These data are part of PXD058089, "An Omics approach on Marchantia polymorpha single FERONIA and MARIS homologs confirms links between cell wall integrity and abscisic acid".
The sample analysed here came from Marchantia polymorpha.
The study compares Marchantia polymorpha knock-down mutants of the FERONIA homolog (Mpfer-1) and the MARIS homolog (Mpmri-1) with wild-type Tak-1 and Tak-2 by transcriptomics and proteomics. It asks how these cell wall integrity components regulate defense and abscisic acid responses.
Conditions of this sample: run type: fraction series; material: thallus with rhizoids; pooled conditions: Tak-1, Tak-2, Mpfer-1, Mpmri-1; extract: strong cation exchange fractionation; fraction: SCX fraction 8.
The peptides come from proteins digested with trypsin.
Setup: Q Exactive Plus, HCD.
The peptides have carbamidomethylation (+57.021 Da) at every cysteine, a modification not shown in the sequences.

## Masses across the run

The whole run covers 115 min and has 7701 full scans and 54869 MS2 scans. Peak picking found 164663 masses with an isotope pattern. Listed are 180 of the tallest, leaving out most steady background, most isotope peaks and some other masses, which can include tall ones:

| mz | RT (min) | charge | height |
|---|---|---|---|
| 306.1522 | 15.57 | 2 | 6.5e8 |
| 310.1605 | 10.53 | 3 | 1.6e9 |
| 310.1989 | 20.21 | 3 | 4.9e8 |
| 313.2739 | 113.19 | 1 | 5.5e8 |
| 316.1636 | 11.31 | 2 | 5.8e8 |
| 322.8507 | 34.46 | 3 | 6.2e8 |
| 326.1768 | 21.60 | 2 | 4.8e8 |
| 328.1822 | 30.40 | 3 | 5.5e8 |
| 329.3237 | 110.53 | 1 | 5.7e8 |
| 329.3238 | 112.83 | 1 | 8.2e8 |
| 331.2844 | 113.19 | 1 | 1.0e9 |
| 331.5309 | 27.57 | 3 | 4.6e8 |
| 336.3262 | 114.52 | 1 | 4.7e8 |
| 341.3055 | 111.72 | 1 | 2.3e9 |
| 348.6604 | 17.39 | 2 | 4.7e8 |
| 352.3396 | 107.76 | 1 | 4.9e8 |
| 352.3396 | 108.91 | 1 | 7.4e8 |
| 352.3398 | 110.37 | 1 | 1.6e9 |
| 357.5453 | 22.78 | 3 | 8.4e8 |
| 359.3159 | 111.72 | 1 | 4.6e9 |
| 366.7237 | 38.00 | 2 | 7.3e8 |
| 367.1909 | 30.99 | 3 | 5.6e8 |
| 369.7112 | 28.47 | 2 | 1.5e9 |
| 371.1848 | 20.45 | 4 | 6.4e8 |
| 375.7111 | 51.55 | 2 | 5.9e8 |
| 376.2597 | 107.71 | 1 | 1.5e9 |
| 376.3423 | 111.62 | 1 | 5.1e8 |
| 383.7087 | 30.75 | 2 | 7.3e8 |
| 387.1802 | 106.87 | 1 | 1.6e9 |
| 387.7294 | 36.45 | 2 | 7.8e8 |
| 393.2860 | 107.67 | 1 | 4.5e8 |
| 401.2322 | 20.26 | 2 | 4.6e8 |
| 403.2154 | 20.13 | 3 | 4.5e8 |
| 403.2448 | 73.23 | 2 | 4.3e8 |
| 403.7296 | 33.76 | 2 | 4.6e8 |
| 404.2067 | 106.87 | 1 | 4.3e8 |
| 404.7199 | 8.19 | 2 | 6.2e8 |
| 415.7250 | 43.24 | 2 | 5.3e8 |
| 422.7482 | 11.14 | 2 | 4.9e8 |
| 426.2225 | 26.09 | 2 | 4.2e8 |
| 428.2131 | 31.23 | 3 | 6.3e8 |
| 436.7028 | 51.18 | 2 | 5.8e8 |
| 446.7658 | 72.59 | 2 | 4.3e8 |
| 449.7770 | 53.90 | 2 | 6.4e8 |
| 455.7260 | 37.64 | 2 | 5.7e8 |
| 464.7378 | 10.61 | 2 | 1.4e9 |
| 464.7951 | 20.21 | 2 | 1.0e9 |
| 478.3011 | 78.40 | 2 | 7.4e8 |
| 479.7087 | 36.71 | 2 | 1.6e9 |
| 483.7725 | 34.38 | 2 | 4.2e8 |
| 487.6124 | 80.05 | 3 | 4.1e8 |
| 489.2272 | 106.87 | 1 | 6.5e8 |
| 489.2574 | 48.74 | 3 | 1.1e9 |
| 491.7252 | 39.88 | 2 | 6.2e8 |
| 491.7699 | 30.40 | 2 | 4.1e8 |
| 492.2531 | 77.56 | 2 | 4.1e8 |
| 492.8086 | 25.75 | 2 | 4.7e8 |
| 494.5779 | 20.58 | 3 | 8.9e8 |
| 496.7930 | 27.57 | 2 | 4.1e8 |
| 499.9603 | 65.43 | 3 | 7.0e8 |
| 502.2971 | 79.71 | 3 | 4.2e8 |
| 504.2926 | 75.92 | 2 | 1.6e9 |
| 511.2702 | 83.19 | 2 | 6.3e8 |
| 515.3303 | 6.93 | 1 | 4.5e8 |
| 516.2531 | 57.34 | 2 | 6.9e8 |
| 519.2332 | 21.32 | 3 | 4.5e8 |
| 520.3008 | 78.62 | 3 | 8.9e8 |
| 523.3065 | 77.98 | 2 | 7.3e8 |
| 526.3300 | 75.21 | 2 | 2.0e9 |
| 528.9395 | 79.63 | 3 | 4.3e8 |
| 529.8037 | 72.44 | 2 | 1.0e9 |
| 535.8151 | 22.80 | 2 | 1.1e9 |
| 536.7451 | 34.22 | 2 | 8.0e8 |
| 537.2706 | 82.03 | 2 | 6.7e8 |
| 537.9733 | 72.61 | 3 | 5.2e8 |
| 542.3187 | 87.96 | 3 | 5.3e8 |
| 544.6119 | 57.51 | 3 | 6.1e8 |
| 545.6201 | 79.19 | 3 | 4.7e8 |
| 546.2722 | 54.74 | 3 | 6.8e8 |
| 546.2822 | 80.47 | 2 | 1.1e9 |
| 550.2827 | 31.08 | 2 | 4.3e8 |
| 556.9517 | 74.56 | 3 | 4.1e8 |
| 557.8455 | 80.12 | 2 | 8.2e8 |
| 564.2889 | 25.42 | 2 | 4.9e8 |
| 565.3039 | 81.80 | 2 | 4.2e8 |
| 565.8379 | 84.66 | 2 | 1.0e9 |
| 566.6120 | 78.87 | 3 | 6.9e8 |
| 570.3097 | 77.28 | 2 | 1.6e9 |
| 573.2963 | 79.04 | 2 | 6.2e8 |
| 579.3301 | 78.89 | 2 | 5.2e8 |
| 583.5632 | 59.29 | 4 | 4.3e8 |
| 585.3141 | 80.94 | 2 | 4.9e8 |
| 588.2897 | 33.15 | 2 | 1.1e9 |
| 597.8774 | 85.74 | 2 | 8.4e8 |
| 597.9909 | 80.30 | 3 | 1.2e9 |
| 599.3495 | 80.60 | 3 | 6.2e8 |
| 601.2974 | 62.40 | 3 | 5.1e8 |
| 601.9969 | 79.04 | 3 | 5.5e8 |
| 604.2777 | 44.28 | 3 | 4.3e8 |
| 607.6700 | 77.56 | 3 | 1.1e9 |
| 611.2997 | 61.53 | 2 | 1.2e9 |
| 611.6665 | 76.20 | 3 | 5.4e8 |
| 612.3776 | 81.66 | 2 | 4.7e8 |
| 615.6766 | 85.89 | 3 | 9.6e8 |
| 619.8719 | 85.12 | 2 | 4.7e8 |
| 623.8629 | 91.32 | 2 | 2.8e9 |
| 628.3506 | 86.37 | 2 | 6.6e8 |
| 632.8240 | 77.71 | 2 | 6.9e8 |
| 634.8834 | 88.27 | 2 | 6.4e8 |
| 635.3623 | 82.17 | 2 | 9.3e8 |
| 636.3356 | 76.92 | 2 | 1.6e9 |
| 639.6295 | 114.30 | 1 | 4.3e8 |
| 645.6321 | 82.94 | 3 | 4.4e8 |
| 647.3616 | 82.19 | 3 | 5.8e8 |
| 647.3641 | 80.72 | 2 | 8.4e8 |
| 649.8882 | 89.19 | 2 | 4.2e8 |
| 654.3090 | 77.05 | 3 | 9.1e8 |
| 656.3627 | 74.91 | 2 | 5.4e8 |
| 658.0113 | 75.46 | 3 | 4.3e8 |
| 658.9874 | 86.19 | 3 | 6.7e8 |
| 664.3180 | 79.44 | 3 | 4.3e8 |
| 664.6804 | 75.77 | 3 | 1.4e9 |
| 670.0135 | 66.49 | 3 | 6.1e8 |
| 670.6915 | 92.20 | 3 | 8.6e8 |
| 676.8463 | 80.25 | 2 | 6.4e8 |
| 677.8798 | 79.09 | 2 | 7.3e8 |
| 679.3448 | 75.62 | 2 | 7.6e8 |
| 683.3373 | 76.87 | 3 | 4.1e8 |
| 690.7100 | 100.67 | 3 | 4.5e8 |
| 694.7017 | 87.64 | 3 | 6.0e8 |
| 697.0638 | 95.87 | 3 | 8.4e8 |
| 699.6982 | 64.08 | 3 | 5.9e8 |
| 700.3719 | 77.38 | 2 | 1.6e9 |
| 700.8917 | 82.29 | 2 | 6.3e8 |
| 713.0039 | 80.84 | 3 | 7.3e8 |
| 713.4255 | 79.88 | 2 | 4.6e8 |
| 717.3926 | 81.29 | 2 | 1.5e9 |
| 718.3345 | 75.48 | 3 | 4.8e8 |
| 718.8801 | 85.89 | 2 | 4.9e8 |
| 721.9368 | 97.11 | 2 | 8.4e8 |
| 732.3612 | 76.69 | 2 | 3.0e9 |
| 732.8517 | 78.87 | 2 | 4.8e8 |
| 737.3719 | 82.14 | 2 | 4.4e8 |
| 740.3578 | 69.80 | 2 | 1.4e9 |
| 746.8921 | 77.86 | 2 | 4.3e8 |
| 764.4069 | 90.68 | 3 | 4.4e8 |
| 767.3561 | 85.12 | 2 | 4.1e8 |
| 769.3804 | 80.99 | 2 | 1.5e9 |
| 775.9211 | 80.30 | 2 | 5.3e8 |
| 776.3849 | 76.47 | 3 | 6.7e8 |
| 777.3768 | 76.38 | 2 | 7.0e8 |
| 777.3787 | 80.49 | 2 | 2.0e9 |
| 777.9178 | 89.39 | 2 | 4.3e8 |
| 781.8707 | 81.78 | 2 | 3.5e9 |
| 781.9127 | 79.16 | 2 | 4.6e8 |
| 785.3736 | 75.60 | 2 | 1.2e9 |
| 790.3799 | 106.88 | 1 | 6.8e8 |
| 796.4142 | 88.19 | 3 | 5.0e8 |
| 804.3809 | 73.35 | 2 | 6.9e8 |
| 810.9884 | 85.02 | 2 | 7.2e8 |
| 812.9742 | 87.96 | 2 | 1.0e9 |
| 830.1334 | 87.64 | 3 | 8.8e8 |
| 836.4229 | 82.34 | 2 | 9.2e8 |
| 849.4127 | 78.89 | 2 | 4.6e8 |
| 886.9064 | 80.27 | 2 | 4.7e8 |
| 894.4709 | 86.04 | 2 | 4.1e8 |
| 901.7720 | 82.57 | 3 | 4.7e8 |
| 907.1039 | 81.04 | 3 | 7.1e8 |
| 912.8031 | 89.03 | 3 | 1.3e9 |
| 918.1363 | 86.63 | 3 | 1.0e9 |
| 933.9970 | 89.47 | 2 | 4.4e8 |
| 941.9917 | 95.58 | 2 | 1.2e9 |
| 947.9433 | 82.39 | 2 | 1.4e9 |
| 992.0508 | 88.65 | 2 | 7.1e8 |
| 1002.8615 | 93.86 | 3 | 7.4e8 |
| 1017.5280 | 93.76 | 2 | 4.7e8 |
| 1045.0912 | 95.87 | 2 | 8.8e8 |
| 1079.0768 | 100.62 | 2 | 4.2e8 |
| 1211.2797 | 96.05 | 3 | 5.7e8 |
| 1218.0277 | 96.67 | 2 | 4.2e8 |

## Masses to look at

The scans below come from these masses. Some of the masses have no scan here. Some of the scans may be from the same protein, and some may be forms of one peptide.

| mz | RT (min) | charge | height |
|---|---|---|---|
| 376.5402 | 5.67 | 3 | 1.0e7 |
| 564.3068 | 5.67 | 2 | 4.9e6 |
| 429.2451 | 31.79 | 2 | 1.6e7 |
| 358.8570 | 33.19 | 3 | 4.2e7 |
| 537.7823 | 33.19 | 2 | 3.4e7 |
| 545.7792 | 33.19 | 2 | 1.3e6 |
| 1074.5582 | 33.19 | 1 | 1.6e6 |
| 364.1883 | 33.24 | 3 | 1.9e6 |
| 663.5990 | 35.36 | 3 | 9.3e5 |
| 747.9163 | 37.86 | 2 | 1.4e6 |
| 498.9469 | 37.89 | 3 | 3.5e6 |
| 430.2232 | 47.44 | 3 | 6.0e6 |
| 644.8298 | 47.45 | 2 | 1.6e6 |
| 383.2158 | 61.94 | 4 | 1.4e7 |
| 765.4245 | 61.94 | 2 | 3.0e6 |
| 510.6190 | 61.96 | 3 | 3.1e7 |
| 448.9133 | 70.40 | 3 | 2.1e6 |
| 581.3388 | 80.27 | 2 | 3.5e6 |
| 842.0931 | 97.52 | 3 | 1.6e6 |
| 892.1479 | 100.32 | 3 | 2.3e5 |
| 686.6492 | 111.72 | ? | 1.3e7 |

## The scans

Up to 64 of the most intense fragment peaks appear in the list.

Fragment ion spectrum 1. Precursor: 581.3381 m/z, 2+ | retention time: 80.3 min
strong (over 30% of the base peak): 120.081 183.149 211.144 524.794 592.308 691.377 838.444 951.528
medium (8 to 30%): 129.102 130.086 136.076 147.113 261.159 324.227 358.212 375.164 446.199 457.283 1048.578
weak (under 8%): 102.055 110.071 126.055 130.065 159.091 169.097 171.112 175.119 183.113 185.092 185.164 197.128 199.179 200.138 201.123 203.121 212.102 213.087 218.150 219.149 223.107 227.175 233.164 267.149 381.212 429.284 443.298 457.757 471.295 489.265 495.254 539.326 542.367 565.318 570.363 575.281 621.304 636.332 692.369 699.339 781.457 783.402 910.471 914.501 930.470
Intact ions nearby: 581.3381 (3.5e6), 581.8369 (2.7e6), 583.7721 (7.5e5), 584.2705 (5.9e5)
First choice: LPLFVPNYAK, 0.99
Interpreted peaks: 120.081 -> immonium F, 129.102 -> y1-H2O, 130.086 -> y1-NH3, 136.076 -> immonium Y, 147.113 -> y1, 183.149 -> a2, 197.128 -> VP internal, 200.138 -> y2-H2O, 201.123 -> y2-NH3, 211.144 -> b2, 212.102 -> PN internal, 218.150 -> y2, 233.164 -> LF-CO internal, 261.159 -> LF internal, 324.227 -> b3, 358.212 -> PLF internal, 375.164 -> PNY internal, 381.212 -> y3, 443.298 -> a4, 446.199 -> PNYA internal, 457.283 -> PLFV internal, 471.295 -> b4, 495.254 -> y4, 524.794 -> y9++, 542.367 -> a5, 570.363 -> b5, 575.281 -> y5-NH3, 592.308 -> y5, 691.377 -> y6, 781.457 -> b7, 838.444 -> y7, 951.528 -> y8, 1048.578 -> y9
Probable second peptide in the scan: ETFFFAGVDK, 2+, precursor 580.79. Ions: 489.265 -> y5, 636.332 -> y6, 783.402 -> y7, 930.470 -> y8

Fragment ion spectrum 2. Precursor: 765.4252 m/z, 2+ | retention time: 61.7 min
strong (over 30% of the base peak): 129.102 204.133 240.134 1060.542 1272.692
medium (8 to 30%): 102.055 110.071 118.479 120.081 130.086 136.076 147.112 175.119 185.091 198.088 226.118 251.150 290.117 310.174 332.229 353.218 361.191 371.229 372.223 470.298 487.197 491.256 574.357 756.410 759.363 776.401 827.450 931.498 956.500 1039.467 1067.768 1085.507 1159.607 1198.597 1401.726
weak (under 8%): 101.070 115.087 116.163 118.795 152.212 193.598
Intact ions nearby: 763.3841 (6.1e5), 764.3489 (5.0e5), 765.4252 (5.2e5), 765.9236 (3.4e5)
First choice: KELVEDIEELKGK, 0.99
Interpreted peaks: 102.055 -> immonium E, 129.102 -> y1-H2O, 130.086 -> y1-NH3, 147.112 -> y1, 204.133 -> y2, 240.134 -> b2-H2O, 332.229 -> y3, 353.218 -> b3-H2O, 371.229 -> b3, 470.298 -> b4, 574.357 -> y5, 756.410 -> prec-H2O++, 827.450 -> b7, 931.498 -> y8, 956.500 -> b8, 1060.542 -> y9, 1159.607 -> y10, 1198.597 -> b10, 1272.692 -> y11, 1401.726 -> y12

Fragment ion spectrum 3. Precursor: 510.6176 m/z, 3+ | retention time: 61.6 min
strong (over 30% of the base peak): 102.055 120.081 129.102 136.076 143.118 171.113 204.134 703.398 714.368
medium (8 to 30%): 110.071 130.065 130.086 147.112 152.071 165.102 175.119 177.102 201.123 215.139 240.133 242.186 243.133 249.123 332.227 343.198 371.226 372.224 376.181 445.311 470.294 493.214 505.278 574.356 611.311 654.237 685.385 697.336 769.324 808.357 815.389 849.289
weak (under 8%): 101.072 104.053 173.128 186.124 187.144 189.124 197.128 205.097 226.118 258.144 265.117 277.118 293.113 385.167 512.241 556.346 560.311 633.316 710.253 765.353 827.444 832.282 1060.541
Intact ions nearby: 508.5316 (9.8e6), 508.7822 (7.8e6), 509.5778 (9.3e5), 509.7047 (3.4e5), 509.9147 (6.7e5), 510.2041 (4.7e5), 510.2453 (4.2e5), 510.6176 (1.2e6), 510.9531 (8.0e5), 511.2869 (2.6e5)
The same neutral mass as scan 2, in a different charge state and at about the same time. Shared peaks include scan 2's b3, b4, b7, y1, y2, y3, y5 and y9.
First choice: KELVEDIEELKGK, 0.99
Interpreted peaks: 102.055 -> immonium E, 129.102 -> y1-H2O, 130.086 -> y1-NH3, 147.112 -> y1, 186.124 -> y2-H2O, 204.134 -> y2, 240.133 -> b2-H2O, 258.144 -> b2, 332.227 -> y3, 343.198 -> y6-H2O++, 371.226 -> b3, 445.311 -> y4, 470.294 -> b4, 556.346 -> y5-H2O, 574.356 -> y5, 685.385 -> y6-H2O, 697.336 -> b6-NH3, 703.398 -> y6, 714.368 -> b6, 827.444 -> b7, 1060.541 -> y9

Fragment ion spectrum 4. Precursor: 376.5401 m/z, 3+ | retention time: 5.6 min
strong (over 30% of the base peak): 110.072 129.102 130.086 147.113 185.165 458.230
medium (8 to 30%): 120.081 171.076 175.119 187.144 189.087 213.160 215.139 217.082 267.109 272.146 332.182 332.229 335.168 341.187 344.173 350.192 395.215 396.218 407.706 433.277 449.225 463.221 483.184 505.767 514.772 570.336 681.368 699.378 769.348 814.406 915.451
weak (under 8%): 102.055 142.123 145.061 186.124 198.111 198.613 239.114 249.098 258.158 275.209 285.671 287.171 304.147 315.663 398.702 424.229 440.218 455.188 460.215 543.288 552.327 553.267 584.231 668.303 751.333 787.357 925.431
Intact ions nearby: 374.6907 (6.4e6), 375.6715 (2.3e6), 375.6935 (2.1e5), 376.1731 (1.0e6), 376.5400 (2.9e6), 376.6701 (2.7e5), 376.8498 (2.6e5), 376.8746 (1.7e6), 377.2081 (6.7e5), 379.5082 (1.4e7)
First choice: VLTDEHTGKK, 0.99
Interpreted peaks: 102.055 -> immonium E, 110.072 -> immonium H, 129.102 -> y1-H2O, 130.086 -> y1-NH3, 147.113 -> y1, 185.165 -> a2, 186.124 -> GK internal, 187.144 -> LT-CO internal, 189.087 -> TD-CO internal, 213.160 -> b2, 215.139 -> LT internal, 217.082 -> TD internal, 239.114 -> HT internal, 249.098 -> EH-H2O internal, 267.109 -> EH internal, 275.209 -> y2, 285.671 -> y5++, 287.171 -> TGK internal, 332.229 -> y3, 341.187 -> y6-H2O++, 350.192 -> y6++, 407.706 -> y7++, 424.229 -> HTGK internal, 433.277 -> y4, 449.225 -> y8-H2O++, 458.230 -> y8++, 483.184 -> TDEH internal, 505.767 -> y9-H2O++, 514.772 -> y9++, 552.327 -> y5-H2O, 570.336 -> y5, 681.368 -> y6-H2O, 699.378 -> y6, 814.406 -> y7, 915.451 -> y8

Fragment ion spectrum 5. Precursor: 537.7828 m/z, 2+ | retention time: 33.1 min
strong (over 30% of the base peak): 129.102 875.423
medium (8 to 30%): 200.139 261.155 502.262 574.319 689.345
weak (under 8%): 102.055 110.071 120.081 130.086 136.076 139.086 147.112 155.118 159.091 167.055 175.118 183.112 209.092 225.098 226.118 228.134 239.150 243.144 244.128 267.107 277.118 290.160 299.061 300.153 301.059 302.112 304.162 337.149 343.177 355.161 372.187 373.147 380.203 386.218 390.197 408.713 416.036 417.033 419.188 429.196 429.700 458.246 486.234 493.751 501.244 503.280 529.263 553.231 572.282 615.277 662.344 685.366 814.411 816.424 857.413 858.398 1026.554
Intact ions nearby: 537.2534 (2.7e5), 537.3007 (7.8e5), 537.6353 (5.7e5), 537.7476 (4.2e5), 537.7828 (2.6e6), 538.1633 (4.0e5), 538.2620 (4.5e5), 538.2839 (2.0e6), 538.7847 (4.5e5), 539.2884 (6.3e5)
First choice: AKWDAIENK, 0.99
Interpreted peaks: 102.055 -> immonium E, 129.102 -> y1-H2O, 130.086 -> y1-NH3, 147.112 -> y1, 159.091 -> immonium W, 183.112 -> b2-NH3, 200.139 -> b2, 243.144 -> y2-H2O, 244.128 -> y2-NH3, 261.155 -> y2, 300.153 -> DAI internal, 302.112 -> WD internal, 372.187 -> y3-H2O, 373.147 -> WDA internal, 386.218 -> b3, 390.197 -> y3, 429.196 -> DAIE internal, 429.700 -> y7-NH3++, 486.234 -> WDAI internal, 493.751 -> y8-NH3++, 501.244 -> b4, 502.262 -> y8++, 503.280 -> y4, 529.263 -> prec-NH3++, 572.282 -> b5, 574.319 -> y5, 685.366 -> b6, 689.345 -> y6, 814.411 -> b7, 857.413 -> y7-H2O, 858.398 -> y7-NH3, 875.423 -> y7

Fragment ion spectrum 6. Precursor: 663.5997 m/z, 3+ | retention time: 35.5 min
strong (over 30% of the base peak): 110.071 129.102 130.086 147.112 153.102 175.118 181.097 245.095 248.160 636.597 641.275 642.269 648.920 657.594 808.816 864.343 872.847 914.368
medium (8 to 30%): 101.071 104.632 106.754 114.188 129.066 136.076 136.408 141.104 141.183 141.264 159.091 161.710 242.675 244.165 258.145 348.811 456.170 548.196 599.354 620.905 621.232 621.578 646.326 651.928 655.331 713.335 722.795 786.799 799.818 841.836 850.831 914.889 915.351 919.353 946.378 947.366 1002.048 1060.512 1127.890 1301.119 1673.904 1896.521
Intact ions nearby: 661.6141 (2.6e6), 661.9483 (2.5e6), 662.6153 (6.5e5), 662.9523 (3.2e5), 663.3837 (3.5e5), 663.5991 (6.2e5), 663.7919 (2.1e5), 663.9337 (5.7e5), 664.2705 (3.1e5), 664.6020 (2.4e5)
First choice: none found

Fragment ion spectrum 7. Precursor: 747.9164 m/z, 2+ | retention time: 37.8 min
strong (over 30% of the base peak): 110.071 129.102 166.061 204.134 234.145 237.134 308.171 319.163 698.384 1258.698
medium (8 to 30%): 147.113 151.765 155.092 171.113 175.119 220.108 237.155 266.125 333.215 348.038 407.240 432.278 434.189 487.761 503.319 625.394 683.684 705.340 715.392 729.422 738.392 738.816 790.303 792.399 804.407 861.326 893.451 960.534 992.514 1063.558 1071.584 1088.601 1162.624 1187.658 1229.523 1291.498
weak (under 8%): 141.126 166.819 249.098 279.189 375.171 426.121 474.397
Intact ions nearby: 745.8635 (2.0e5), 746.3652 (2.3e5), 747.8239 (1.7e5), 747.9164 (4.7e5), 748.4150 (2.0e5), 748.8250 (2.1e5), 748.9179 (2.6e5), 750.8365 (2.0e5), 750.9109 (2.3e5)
First choice: VHAVQQETVAVVSK, 0.99
Interpreted peaks: 110.071 -> immonium H, 129.102 -> y1-H2O, 147.113 -> y1, 171.113 -> AV internal, 234.145 -> y2, 237.134 -> b2, 308.171 -> b3, 333.215 -> y3, 407.240 -> b4, 432.278 -> y4, 487.761 -> b9-H2O++, 503.319 -> y5, 698.384 -> y13++, 792.399 -> b7, 893.451 -> b8, 960.534 -> y9, 992.514 -> b9, 1063.558 -> b10, 1088.601 -> y10, 1162.624 -> b11, 1187.658 -> y11, 1258.698 -> y12

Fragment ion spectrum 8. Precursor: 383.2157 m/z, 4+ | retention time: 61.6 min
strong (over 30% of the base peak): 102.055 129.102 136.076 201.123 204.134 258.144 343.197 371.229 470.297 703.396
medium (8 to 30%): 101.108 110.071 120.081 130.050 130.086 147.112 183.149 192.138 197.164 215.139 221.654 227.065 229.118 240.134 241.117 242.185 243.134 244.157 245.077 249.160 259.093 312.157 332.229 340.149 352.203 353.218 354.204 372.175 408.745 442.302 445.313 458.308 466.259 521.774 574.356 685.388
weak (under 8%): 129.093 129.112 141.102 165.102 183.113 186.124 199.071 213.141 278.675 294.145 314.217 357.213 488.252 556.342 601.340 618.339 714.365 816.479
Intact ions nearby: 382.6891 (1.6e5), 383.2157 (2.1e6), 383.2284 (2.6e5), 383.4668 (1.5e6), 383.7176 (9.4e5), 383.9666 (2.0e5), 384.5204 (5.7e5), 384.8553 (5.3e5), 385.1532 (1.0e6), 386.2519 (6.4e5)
The same neutral mass as scan 2, in a different charge state and at about the same time. Recurring here: that scan's b3, b4, y1, y2, y3 and y5.
First choice: KELVEDIEELKGK, 0.99
Interpreted peaks: 101.108 -> a1, 102.055 -> immonium E, 129.102 -> y1-H2O, 130.086 -> y1-NH3, 147.112 -> y1, 186.124 -> y2-H2O, 201.123 -> VE-CO internal, 204.134 -> y2, 215.139 -> EL-CO internal, 227.065 -> ED-H2O internal, 229.118 -> VE internal, 240.134 -> b2-H2O, 241.117 -> b2-NH3, 242.185 -> LK internal, 243.134 -> EL internal, 245.077 -> ED internal, 258.144 -> b2, 259.093 -> EE internal, 278.675 -> y5-H2O++, 314.217 -> y3-H2O, 332.229 -> y3, 343.197 -> y6-H2O++, 352.203 -> y6++, 353.218 -> b3-H2O, 354.204 -> b3-NH3, 371.229 -> b3, 372.175 -> IEE internal, 408.745 -> y7++, 442.302 -> a4, 445.313 -> y4, 466.259 -> y8++, 470.297 -> b4, 521.774 -> y9-H2O++, 556.342 -> y5-H2O, 574.356 -> y5, 685.388 -> y6-H2O, 703.396 -> y6, 714.365 -> b6, 816.479 -> y7

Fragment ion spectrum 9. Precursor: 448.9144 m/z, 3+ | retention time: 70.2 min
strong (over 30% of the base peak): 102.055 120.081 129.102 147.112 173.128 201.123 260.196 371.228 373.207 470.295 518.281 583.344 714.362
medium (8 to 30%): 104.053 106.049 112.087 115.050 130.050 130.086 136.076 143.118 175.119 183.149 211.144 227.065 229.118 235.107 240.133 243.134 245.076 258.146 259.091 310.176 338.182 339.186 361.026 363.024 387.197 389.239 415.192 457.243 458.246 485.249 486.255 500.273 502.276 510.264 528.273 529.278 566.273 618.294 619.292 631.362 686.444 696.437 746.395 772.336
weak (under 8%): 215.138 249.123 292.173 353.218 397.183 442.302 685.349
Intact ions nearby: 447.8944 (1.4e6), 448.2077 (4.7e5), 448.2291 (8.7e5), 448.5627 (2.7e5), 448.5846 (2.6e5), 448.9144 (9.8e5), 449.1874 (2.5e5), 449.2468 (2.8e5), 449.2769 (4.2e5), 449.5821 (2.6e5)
Relative to scan 3, this peptide measures about 185.11 Da lighter. Recurring here: that scan's b2, b3, b4, b6 and y1. Moved by the same mass: that scan's y4 to 260.196 (y2 here), y5 to 389.239 (y3 here), y6 to 518.281 (y4 here).
First choice: KELVEDIEELK, 0.99
Interpreted peaks: 102.055 -> immonium E, 129.102 -> y1-H2O, 130.086 -> y1-NH3, 147.112 -> y1, 240.133 -> b2-H2O, 258.146 -> b2, 260.196 -> y2, 353.218 -> b3-H2O, 371.228 -> b3, 389.239 -> y3, 442.302 -> a4, 470.295 -> b4, 500.273 -> y4-H2O, 518.281 -> y4, 631.362 -> y5, 714.362 -> b6, 746.395 -> y6

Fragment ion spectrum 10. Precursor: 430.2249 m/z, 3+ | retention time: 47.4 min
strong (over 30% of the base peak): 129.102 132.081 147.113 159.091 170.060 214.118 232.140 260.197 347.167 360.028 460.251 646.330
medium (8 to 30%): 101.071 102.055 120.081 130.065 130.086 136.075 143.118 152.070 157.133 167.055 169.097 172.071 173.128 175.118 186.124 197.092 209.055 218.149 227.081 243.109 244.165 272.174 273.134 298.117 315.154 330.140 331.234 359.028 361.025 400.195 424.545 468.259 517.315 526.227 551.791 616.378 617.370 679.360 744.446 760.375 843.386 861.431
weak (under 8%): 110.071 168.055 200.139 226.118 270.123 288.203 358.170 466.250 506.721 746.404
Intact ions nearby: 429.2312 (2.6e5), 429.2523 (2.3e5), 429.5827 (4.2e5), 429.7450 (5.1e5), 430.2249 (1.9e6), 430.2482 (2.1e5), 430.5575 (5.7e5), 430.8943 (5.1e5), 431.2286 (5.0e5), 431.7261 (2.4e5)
First choice: WGALDENKDLK, 0.90
Interpreted peaks: 102.055 -> immonium E, 129.102 -> y1-H2O, 130.086 -> y1-NH3, 147.113 -> y1, 159.091 -> immonium W, 260.197 -> y2, 358.170 -> NKD internal, 424.545 -> prec-NH3+++, 506.721 -> b9-NH3++, 551.791 -> y10++, 746.404 -> y6, 861.431 -> y7

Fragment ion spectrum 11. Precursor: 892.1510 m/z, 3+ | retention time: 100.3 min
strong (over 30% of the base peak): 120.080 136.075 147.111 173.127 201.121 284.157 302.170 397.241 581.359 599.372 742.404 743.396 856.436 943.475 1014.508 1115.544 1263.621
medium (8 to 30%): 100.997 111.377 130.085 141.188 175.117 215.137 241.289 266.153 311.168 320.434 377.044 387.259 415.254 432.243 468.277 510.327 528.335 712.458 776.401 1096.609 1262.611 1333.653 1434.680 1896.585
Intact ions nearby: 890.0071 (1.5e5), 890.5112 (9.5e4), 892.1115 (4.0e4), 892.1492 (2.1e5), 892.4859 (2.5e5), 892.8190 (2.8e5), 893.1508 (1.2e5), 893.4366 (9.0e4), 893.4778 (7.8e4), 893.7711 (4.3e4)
First choice: SLTLLALSNDVLTAFTASNPNVDAVK, 0.99
Interpreted peaks: 120.080 -> immonium F, 130.085 -> y1-NH3, 147.111 -> y1, 173.127 -> a2, 201.121 -> b2, 215.137 -> LT internal, 284.157 -> b3-H2O, 302.170 -> b3, 311.168 -> PNV internal, 387.259 -> a4, 397.241 -> b4-H2O, 415.254 -> b4, 432.243 -> y4, 510.327 -> b5-H2O, 528.335 -> b5, 581.359 -> b6-H2O, 599.372 -> b6, 712.458 -> b7, 742.404 -> y7, 856.436 -> y8, 943.475 -> y9, 1014.508 -> y10, 1115.544 -> y11, 1262.611 -> y12, 1263.621 -> y12 isotope, 1333.653 -> y13

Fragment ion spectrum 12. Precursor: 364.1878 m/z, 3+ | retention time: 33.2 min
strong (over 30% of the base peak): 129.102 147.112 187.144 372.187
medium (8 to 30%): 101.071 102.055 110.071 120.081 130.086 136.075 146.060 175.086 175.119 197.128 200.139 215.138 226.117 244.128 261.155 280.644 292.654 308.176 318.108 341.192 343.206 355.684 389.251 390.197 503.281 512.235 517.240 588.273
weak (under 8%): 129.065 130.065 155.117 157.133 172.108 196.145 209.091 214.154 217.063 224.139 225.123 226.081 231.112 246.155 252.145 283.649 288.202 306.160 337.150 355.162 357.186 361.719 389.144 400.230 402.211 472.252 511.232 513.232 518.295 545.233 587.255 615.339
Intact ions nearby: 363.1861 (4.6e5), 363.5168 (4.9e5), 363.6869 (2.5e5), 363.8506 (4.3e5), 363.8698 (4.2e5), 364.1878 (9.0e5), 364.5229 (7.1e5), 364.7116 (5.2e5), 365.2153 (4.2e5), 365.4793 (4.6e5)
Relative to scan 5, the neutral mass is about 15.99 Da heavier. Shared peaks include that scan's b2, y1, y2, y3 and y4. Moved by the same mass: scan 5's b3 to 402.211, b4 to 517.240, b5 to 588.273.
First choice: AKW(+15.99)DAIENK, 0.90
Interpreted peaks: 102.055 -> immonium E, 129.102 -> y1-H2O, 130.086 -> y1-NH3, 147.112 -> y1, 200.139 -> b2, 244.128 -> y2-NH3, 252.145 -> y4++, 261.155 -> y2, 372.187 -> y3-H2O, 389.144 -> W(+15.99)DA internal, 390.197 -> y3, 402.211 -> b3, 503.281 -> y4, 517.240 -> b4, 588.273 -> b5

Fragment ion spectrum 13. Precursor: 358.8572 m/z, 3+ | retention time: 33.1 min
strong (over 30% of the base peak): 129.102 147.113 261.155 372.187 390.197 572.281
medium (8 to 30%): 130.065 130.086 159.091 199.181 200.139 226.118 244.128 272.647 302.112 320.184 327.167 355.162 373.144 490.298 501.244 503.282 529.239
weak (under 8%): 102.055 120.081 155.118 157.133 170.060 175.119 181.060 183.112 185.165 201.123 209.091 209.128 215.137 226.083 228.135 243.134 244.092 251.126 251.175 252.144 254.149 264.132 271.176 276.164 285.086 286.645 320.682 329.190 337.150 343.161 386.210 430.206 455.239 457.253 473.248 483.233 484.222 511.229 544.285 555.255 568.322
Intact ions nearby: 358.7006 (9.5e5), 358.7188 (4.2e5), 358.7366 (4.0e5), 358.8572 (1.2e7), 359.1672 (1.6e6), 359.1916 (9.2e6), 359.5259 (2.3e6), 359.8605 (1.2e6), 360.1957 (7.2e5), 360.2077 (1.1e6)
The same neutral mass as scan 5, in a different charge state and at about the same time. Shared peaks include scan 5's b2, b4, b5, y1, y2, y3 and y4.
First choice: AKWDAIENK, 0.99
Interpreted peaks: 102.055 -> immonium E, 129.102 -> y1-H2O, 130.086 -> y1-NH3, 147.113 -> y1, 159.091 -> immonium W, 183.112 -> b2-NH3, 200.139 -> b2, 215.137 -> IE-CO internal, 226.083 -> EN-H2O internal, 243.134 -> IE internal, 244.092 -> EN internal, 244.128 -> y2-NH3, 251.126 -> b4++, 252.144 -> y4++, 261.155 -> y2, 286.645 -> b5++, 302.112 -> WD internal, 372.187 -> y3-H2O, 390.197 -> y3, 430.206 -> KWD internal, 473.248 -> a4, 483.233 -> b4-H2O, 484.222 -> b4-NH3, 501.244 -> b4, 503.282 -> y4, 544.285 -> a5, 555.255 -> b5-NH3, 572.281 -> b5

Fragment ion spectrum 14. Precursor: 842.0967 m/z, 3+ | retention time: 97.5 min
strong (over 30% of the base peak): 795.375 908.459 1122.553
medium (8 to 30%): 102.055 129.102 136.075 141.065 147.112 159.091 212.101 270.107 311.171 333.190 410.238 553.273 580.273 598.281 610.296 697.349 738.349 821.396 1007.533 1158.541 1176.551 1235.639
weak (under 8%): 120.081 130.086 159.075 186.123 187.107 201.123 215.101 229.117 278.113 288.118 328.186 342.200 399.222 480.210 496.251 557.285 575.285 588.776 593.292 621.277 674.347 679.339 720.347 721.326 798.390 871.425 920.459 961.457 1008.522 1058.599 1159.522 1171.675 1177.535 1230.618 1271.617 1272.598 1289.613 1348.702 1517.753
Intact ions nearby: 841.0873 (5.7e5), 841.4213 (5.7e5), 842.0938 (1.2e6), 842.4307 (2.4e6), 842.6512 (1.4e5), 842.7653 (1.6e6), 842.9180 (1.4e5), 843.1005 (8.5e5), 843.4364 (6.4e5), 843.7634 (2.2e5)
First choice: GTEPNVVTYNTLIDVLGQGGYWK, 0.99
Interpreted peaks: 102.055 -> immonium E, 129.102 -> y1-H2O, 130.086 -> y1-NH3, 136.075 -> immonium Y, 141.065 -> b2-H2O, 147.112 -> y1, 159.075 -> b2, 159.091 -> immonium W, 187.107 -> DV-CO internal, 201.123 -> VT internal, 212.101 -> PN internal, 215.101 -> DV internal, 229.117 -> ID internal, 270.107 -> b3-H2O, 278.113 -> YN internal, 288.118 -> b3, 311.171 -> PNV internal, 328.186 -> IDV internal, 333.190 -> y2, 342.200 -> LID internal, 410.238 -> PNVV internal, 480.210 -> TYNT internal, 496.251 -> y3, 553.273 -> y4, 580.273 -> b6-H2O, 598.281 -> b6, 610.296 -> y5, 674.347 -> PNVVTY internal, 679.339 -> b7-H2O, 697.349 -> b7, 721.326 -> y6-NH3, 738.349 -> y6, 795.375 -> y7, 798.390 -> b8, 908.459 -> y8, 961.457 -> b9, 1007.533 -> y9, 1122.553 -> y10, 1158.541 -> b11-H2O, 1159.522 -> b11-NH3, 1176.551 -> b11, 1235.639 -> y11, 1271.617 -> b12-H2O, 1272.598 -> b12-NH3, 1517.753 -> b14

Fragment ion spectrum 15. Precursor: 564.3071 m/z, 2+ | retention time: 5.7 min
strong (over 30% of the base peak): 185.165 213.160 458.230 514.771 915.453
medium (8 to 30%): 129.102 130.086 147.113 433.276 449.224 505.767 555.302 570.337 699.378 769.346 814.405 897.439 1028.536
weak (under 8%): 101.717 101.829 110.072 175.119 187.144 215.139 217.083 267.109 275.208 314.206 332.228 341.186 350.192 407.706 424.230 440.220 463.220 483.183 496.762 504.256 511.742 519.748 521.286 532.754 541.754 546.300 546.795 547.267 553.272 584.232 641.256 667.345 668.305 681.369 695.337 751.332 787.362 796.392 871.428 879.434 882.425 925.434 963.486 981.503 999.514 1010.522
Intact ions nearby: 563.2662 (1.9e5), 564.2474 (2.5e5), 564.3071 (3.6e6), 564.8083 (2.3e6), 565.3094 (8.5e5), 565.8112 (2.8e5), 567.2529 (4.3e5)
Same neutral mass as scan 4, at another charge and at about the same time. Recurring here: that scan's y5, y6, y6++, y7, y7++, y8, y8++ and y9++.
First choice: VLTDEHTGKK, 0.99
Interpreted peaks: 110.072 -> immonium H, 129.102 -> y1-H2O, 130.086 -> y1-NH3, 147.113 -> y1, 185.165 -> a2, 187.144 -> LT-CO internal, 213.160 -> b2, 215.139 -> LT internal, 217.083 -> TD internal, 267.109 -> EH internal, 275.208 -> y2, 314.206 -> b3, 332.228 -> y3, 341.186 -> y6-H2O++, 350.192 -> y6++, 407.706 -> y7++, 424.230 -> HTGK internal, 433.276 -> y4, 449.224 -> y8-H2O++, 458.230 -> y8++, 483.183 -> TDEH internal, 505.767 -> y9-H2O++, 514.771 -> y9++, 555.302 -> prec-H2O++, 570.337 -> y5, 667.345 -> a6, 681.369 -> y6-H2O, 695.337 -> b6, 699.378 -> y6, 814.405 -> y7, 897.439 -> y8-H2O, 915.453 -> y8, 963.486 -> b9-H2O, 981.503 -> b9, 1010.522 -> y9-H2O, 1028.536 -> y9

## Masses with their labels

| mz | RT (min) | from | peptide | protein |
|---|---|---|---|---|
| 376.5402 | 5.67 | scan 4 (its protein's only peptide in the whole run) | VLTDEHTGKK | Serine aminopeptidase S33 domain-containing protein (A0A176WQ51) (rests on one peptide) |
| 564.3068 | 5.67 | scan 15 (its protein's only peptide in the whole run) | VLTDEHTGKK | Serine aminopeptidase S33 domain-containing protein (A0A176WQ51) (rests on one peptide) |
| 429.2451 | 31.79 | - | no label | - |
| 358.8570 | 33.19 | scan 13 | AKWDAIENK | Cyanobacterial aminoacyl-tRNA synthetase CAAD domain-containing protein (A0A176WLM6) |
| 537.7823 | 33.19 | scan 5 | AKWDAIENK | Cyanobacterial aminoacyl-tRNA synthetase CAAD domain-containing protein (A0A176WLM6) |
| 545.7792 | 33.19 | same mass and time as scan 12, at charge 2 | AKW(+15.99)DAIENK | Cyanobacterial aminoacyl-tRNA synthetase CAAD domain-containing protein (A0A176WLM6) |
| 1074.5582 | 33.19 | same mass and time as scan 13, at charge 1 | AKWDAIENK | Cyanobacterial aminoacyl-tRNA synthetase CAAD domain-containing protein (A0A176WLM6) |
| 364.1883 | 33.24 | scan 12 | AKW(+15.99)DAIENK | Cyanobacterial aminoacyl-tRNA synthetase CAAD domain-containing protein (A0A176WLM6) |
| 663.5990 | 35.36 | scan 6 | no label | - |
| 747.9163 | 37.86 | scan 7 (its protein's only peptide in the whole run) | VHAVQQETVAVVSK | SLH domain-containing protein (A0A176WDL6) (rests on one peptide) |
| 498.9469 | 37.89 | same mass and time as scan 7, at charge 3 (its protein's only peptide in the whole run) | VHAVQQETVAVVSK | SLH domain-containing protein (A0A176WDL6) (rests on one peptide) |
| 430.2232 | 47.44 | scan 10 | WGALDENKDLK | Smr domain-containing protein (A0AAF6BYE4) |
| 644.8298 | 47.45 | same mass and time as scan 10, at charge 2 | WGALDENKDLK | Smr domain-containing protein (A0AAF6BYE4) |
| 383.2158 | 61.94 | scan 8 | KELVEDIEELKGK | Cyanobacterial aminoacyl-tRNA synthetase CAAD domain-containing protein (A0A176WLM6) |
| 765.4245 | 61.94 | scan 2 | KELVEDIEELKGK | Cyanobacterial aminoacyl-tRNA synthetase CAAD domain-containing protein (A0A176WLM6) |
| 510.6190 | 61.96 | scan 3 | KELVEDIEELKGK | Cyanobacterial aminoacyl-tRNA synthetase CAAD domain-containing protein (A0A176WLM6) |
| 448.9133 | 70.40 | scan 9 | KELVEDIEELK | Cyanobacterial aminoacyl-tRNA synthetase CAAD domain-containing protein (A0A176WLM6) |
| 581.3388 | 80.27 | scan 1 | LPLFVPNYAK | Smr domain-containing protein (A0AAF6BYE4) |
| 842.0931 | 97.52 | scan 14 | GTEPNVVTYNTLIDVLGQGGYWK | Smr domain-containing protein (A0AAF6BYE4) |
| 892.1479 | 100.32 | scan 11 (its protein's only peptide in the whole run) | SLTLLALSNDVLTAFTASNPNVDAVK | FAS1 domain-containing protein (A0A176W5X8) (rests on one peptide) |
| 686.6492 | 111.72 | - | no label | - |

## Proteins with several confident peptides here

- Scans 1, 10 and 14: 3 peptides of Smr domain-containing protein (Mp_7g11380, A0AAF6BYE4). These scans cover residues 474-496, 846-856 and 912-921 of its 929 residues.
- Scans 2, 3, 5, 8, 9, 12 and 13: 3 peptides of Cyanobacterial aminoacyl-tRNA synthetase CAAD domain-containing protein (AXG93_1200s1470, A0A176WLM6). These scans cover residues 156-164 and 221-233 of its 250 residues.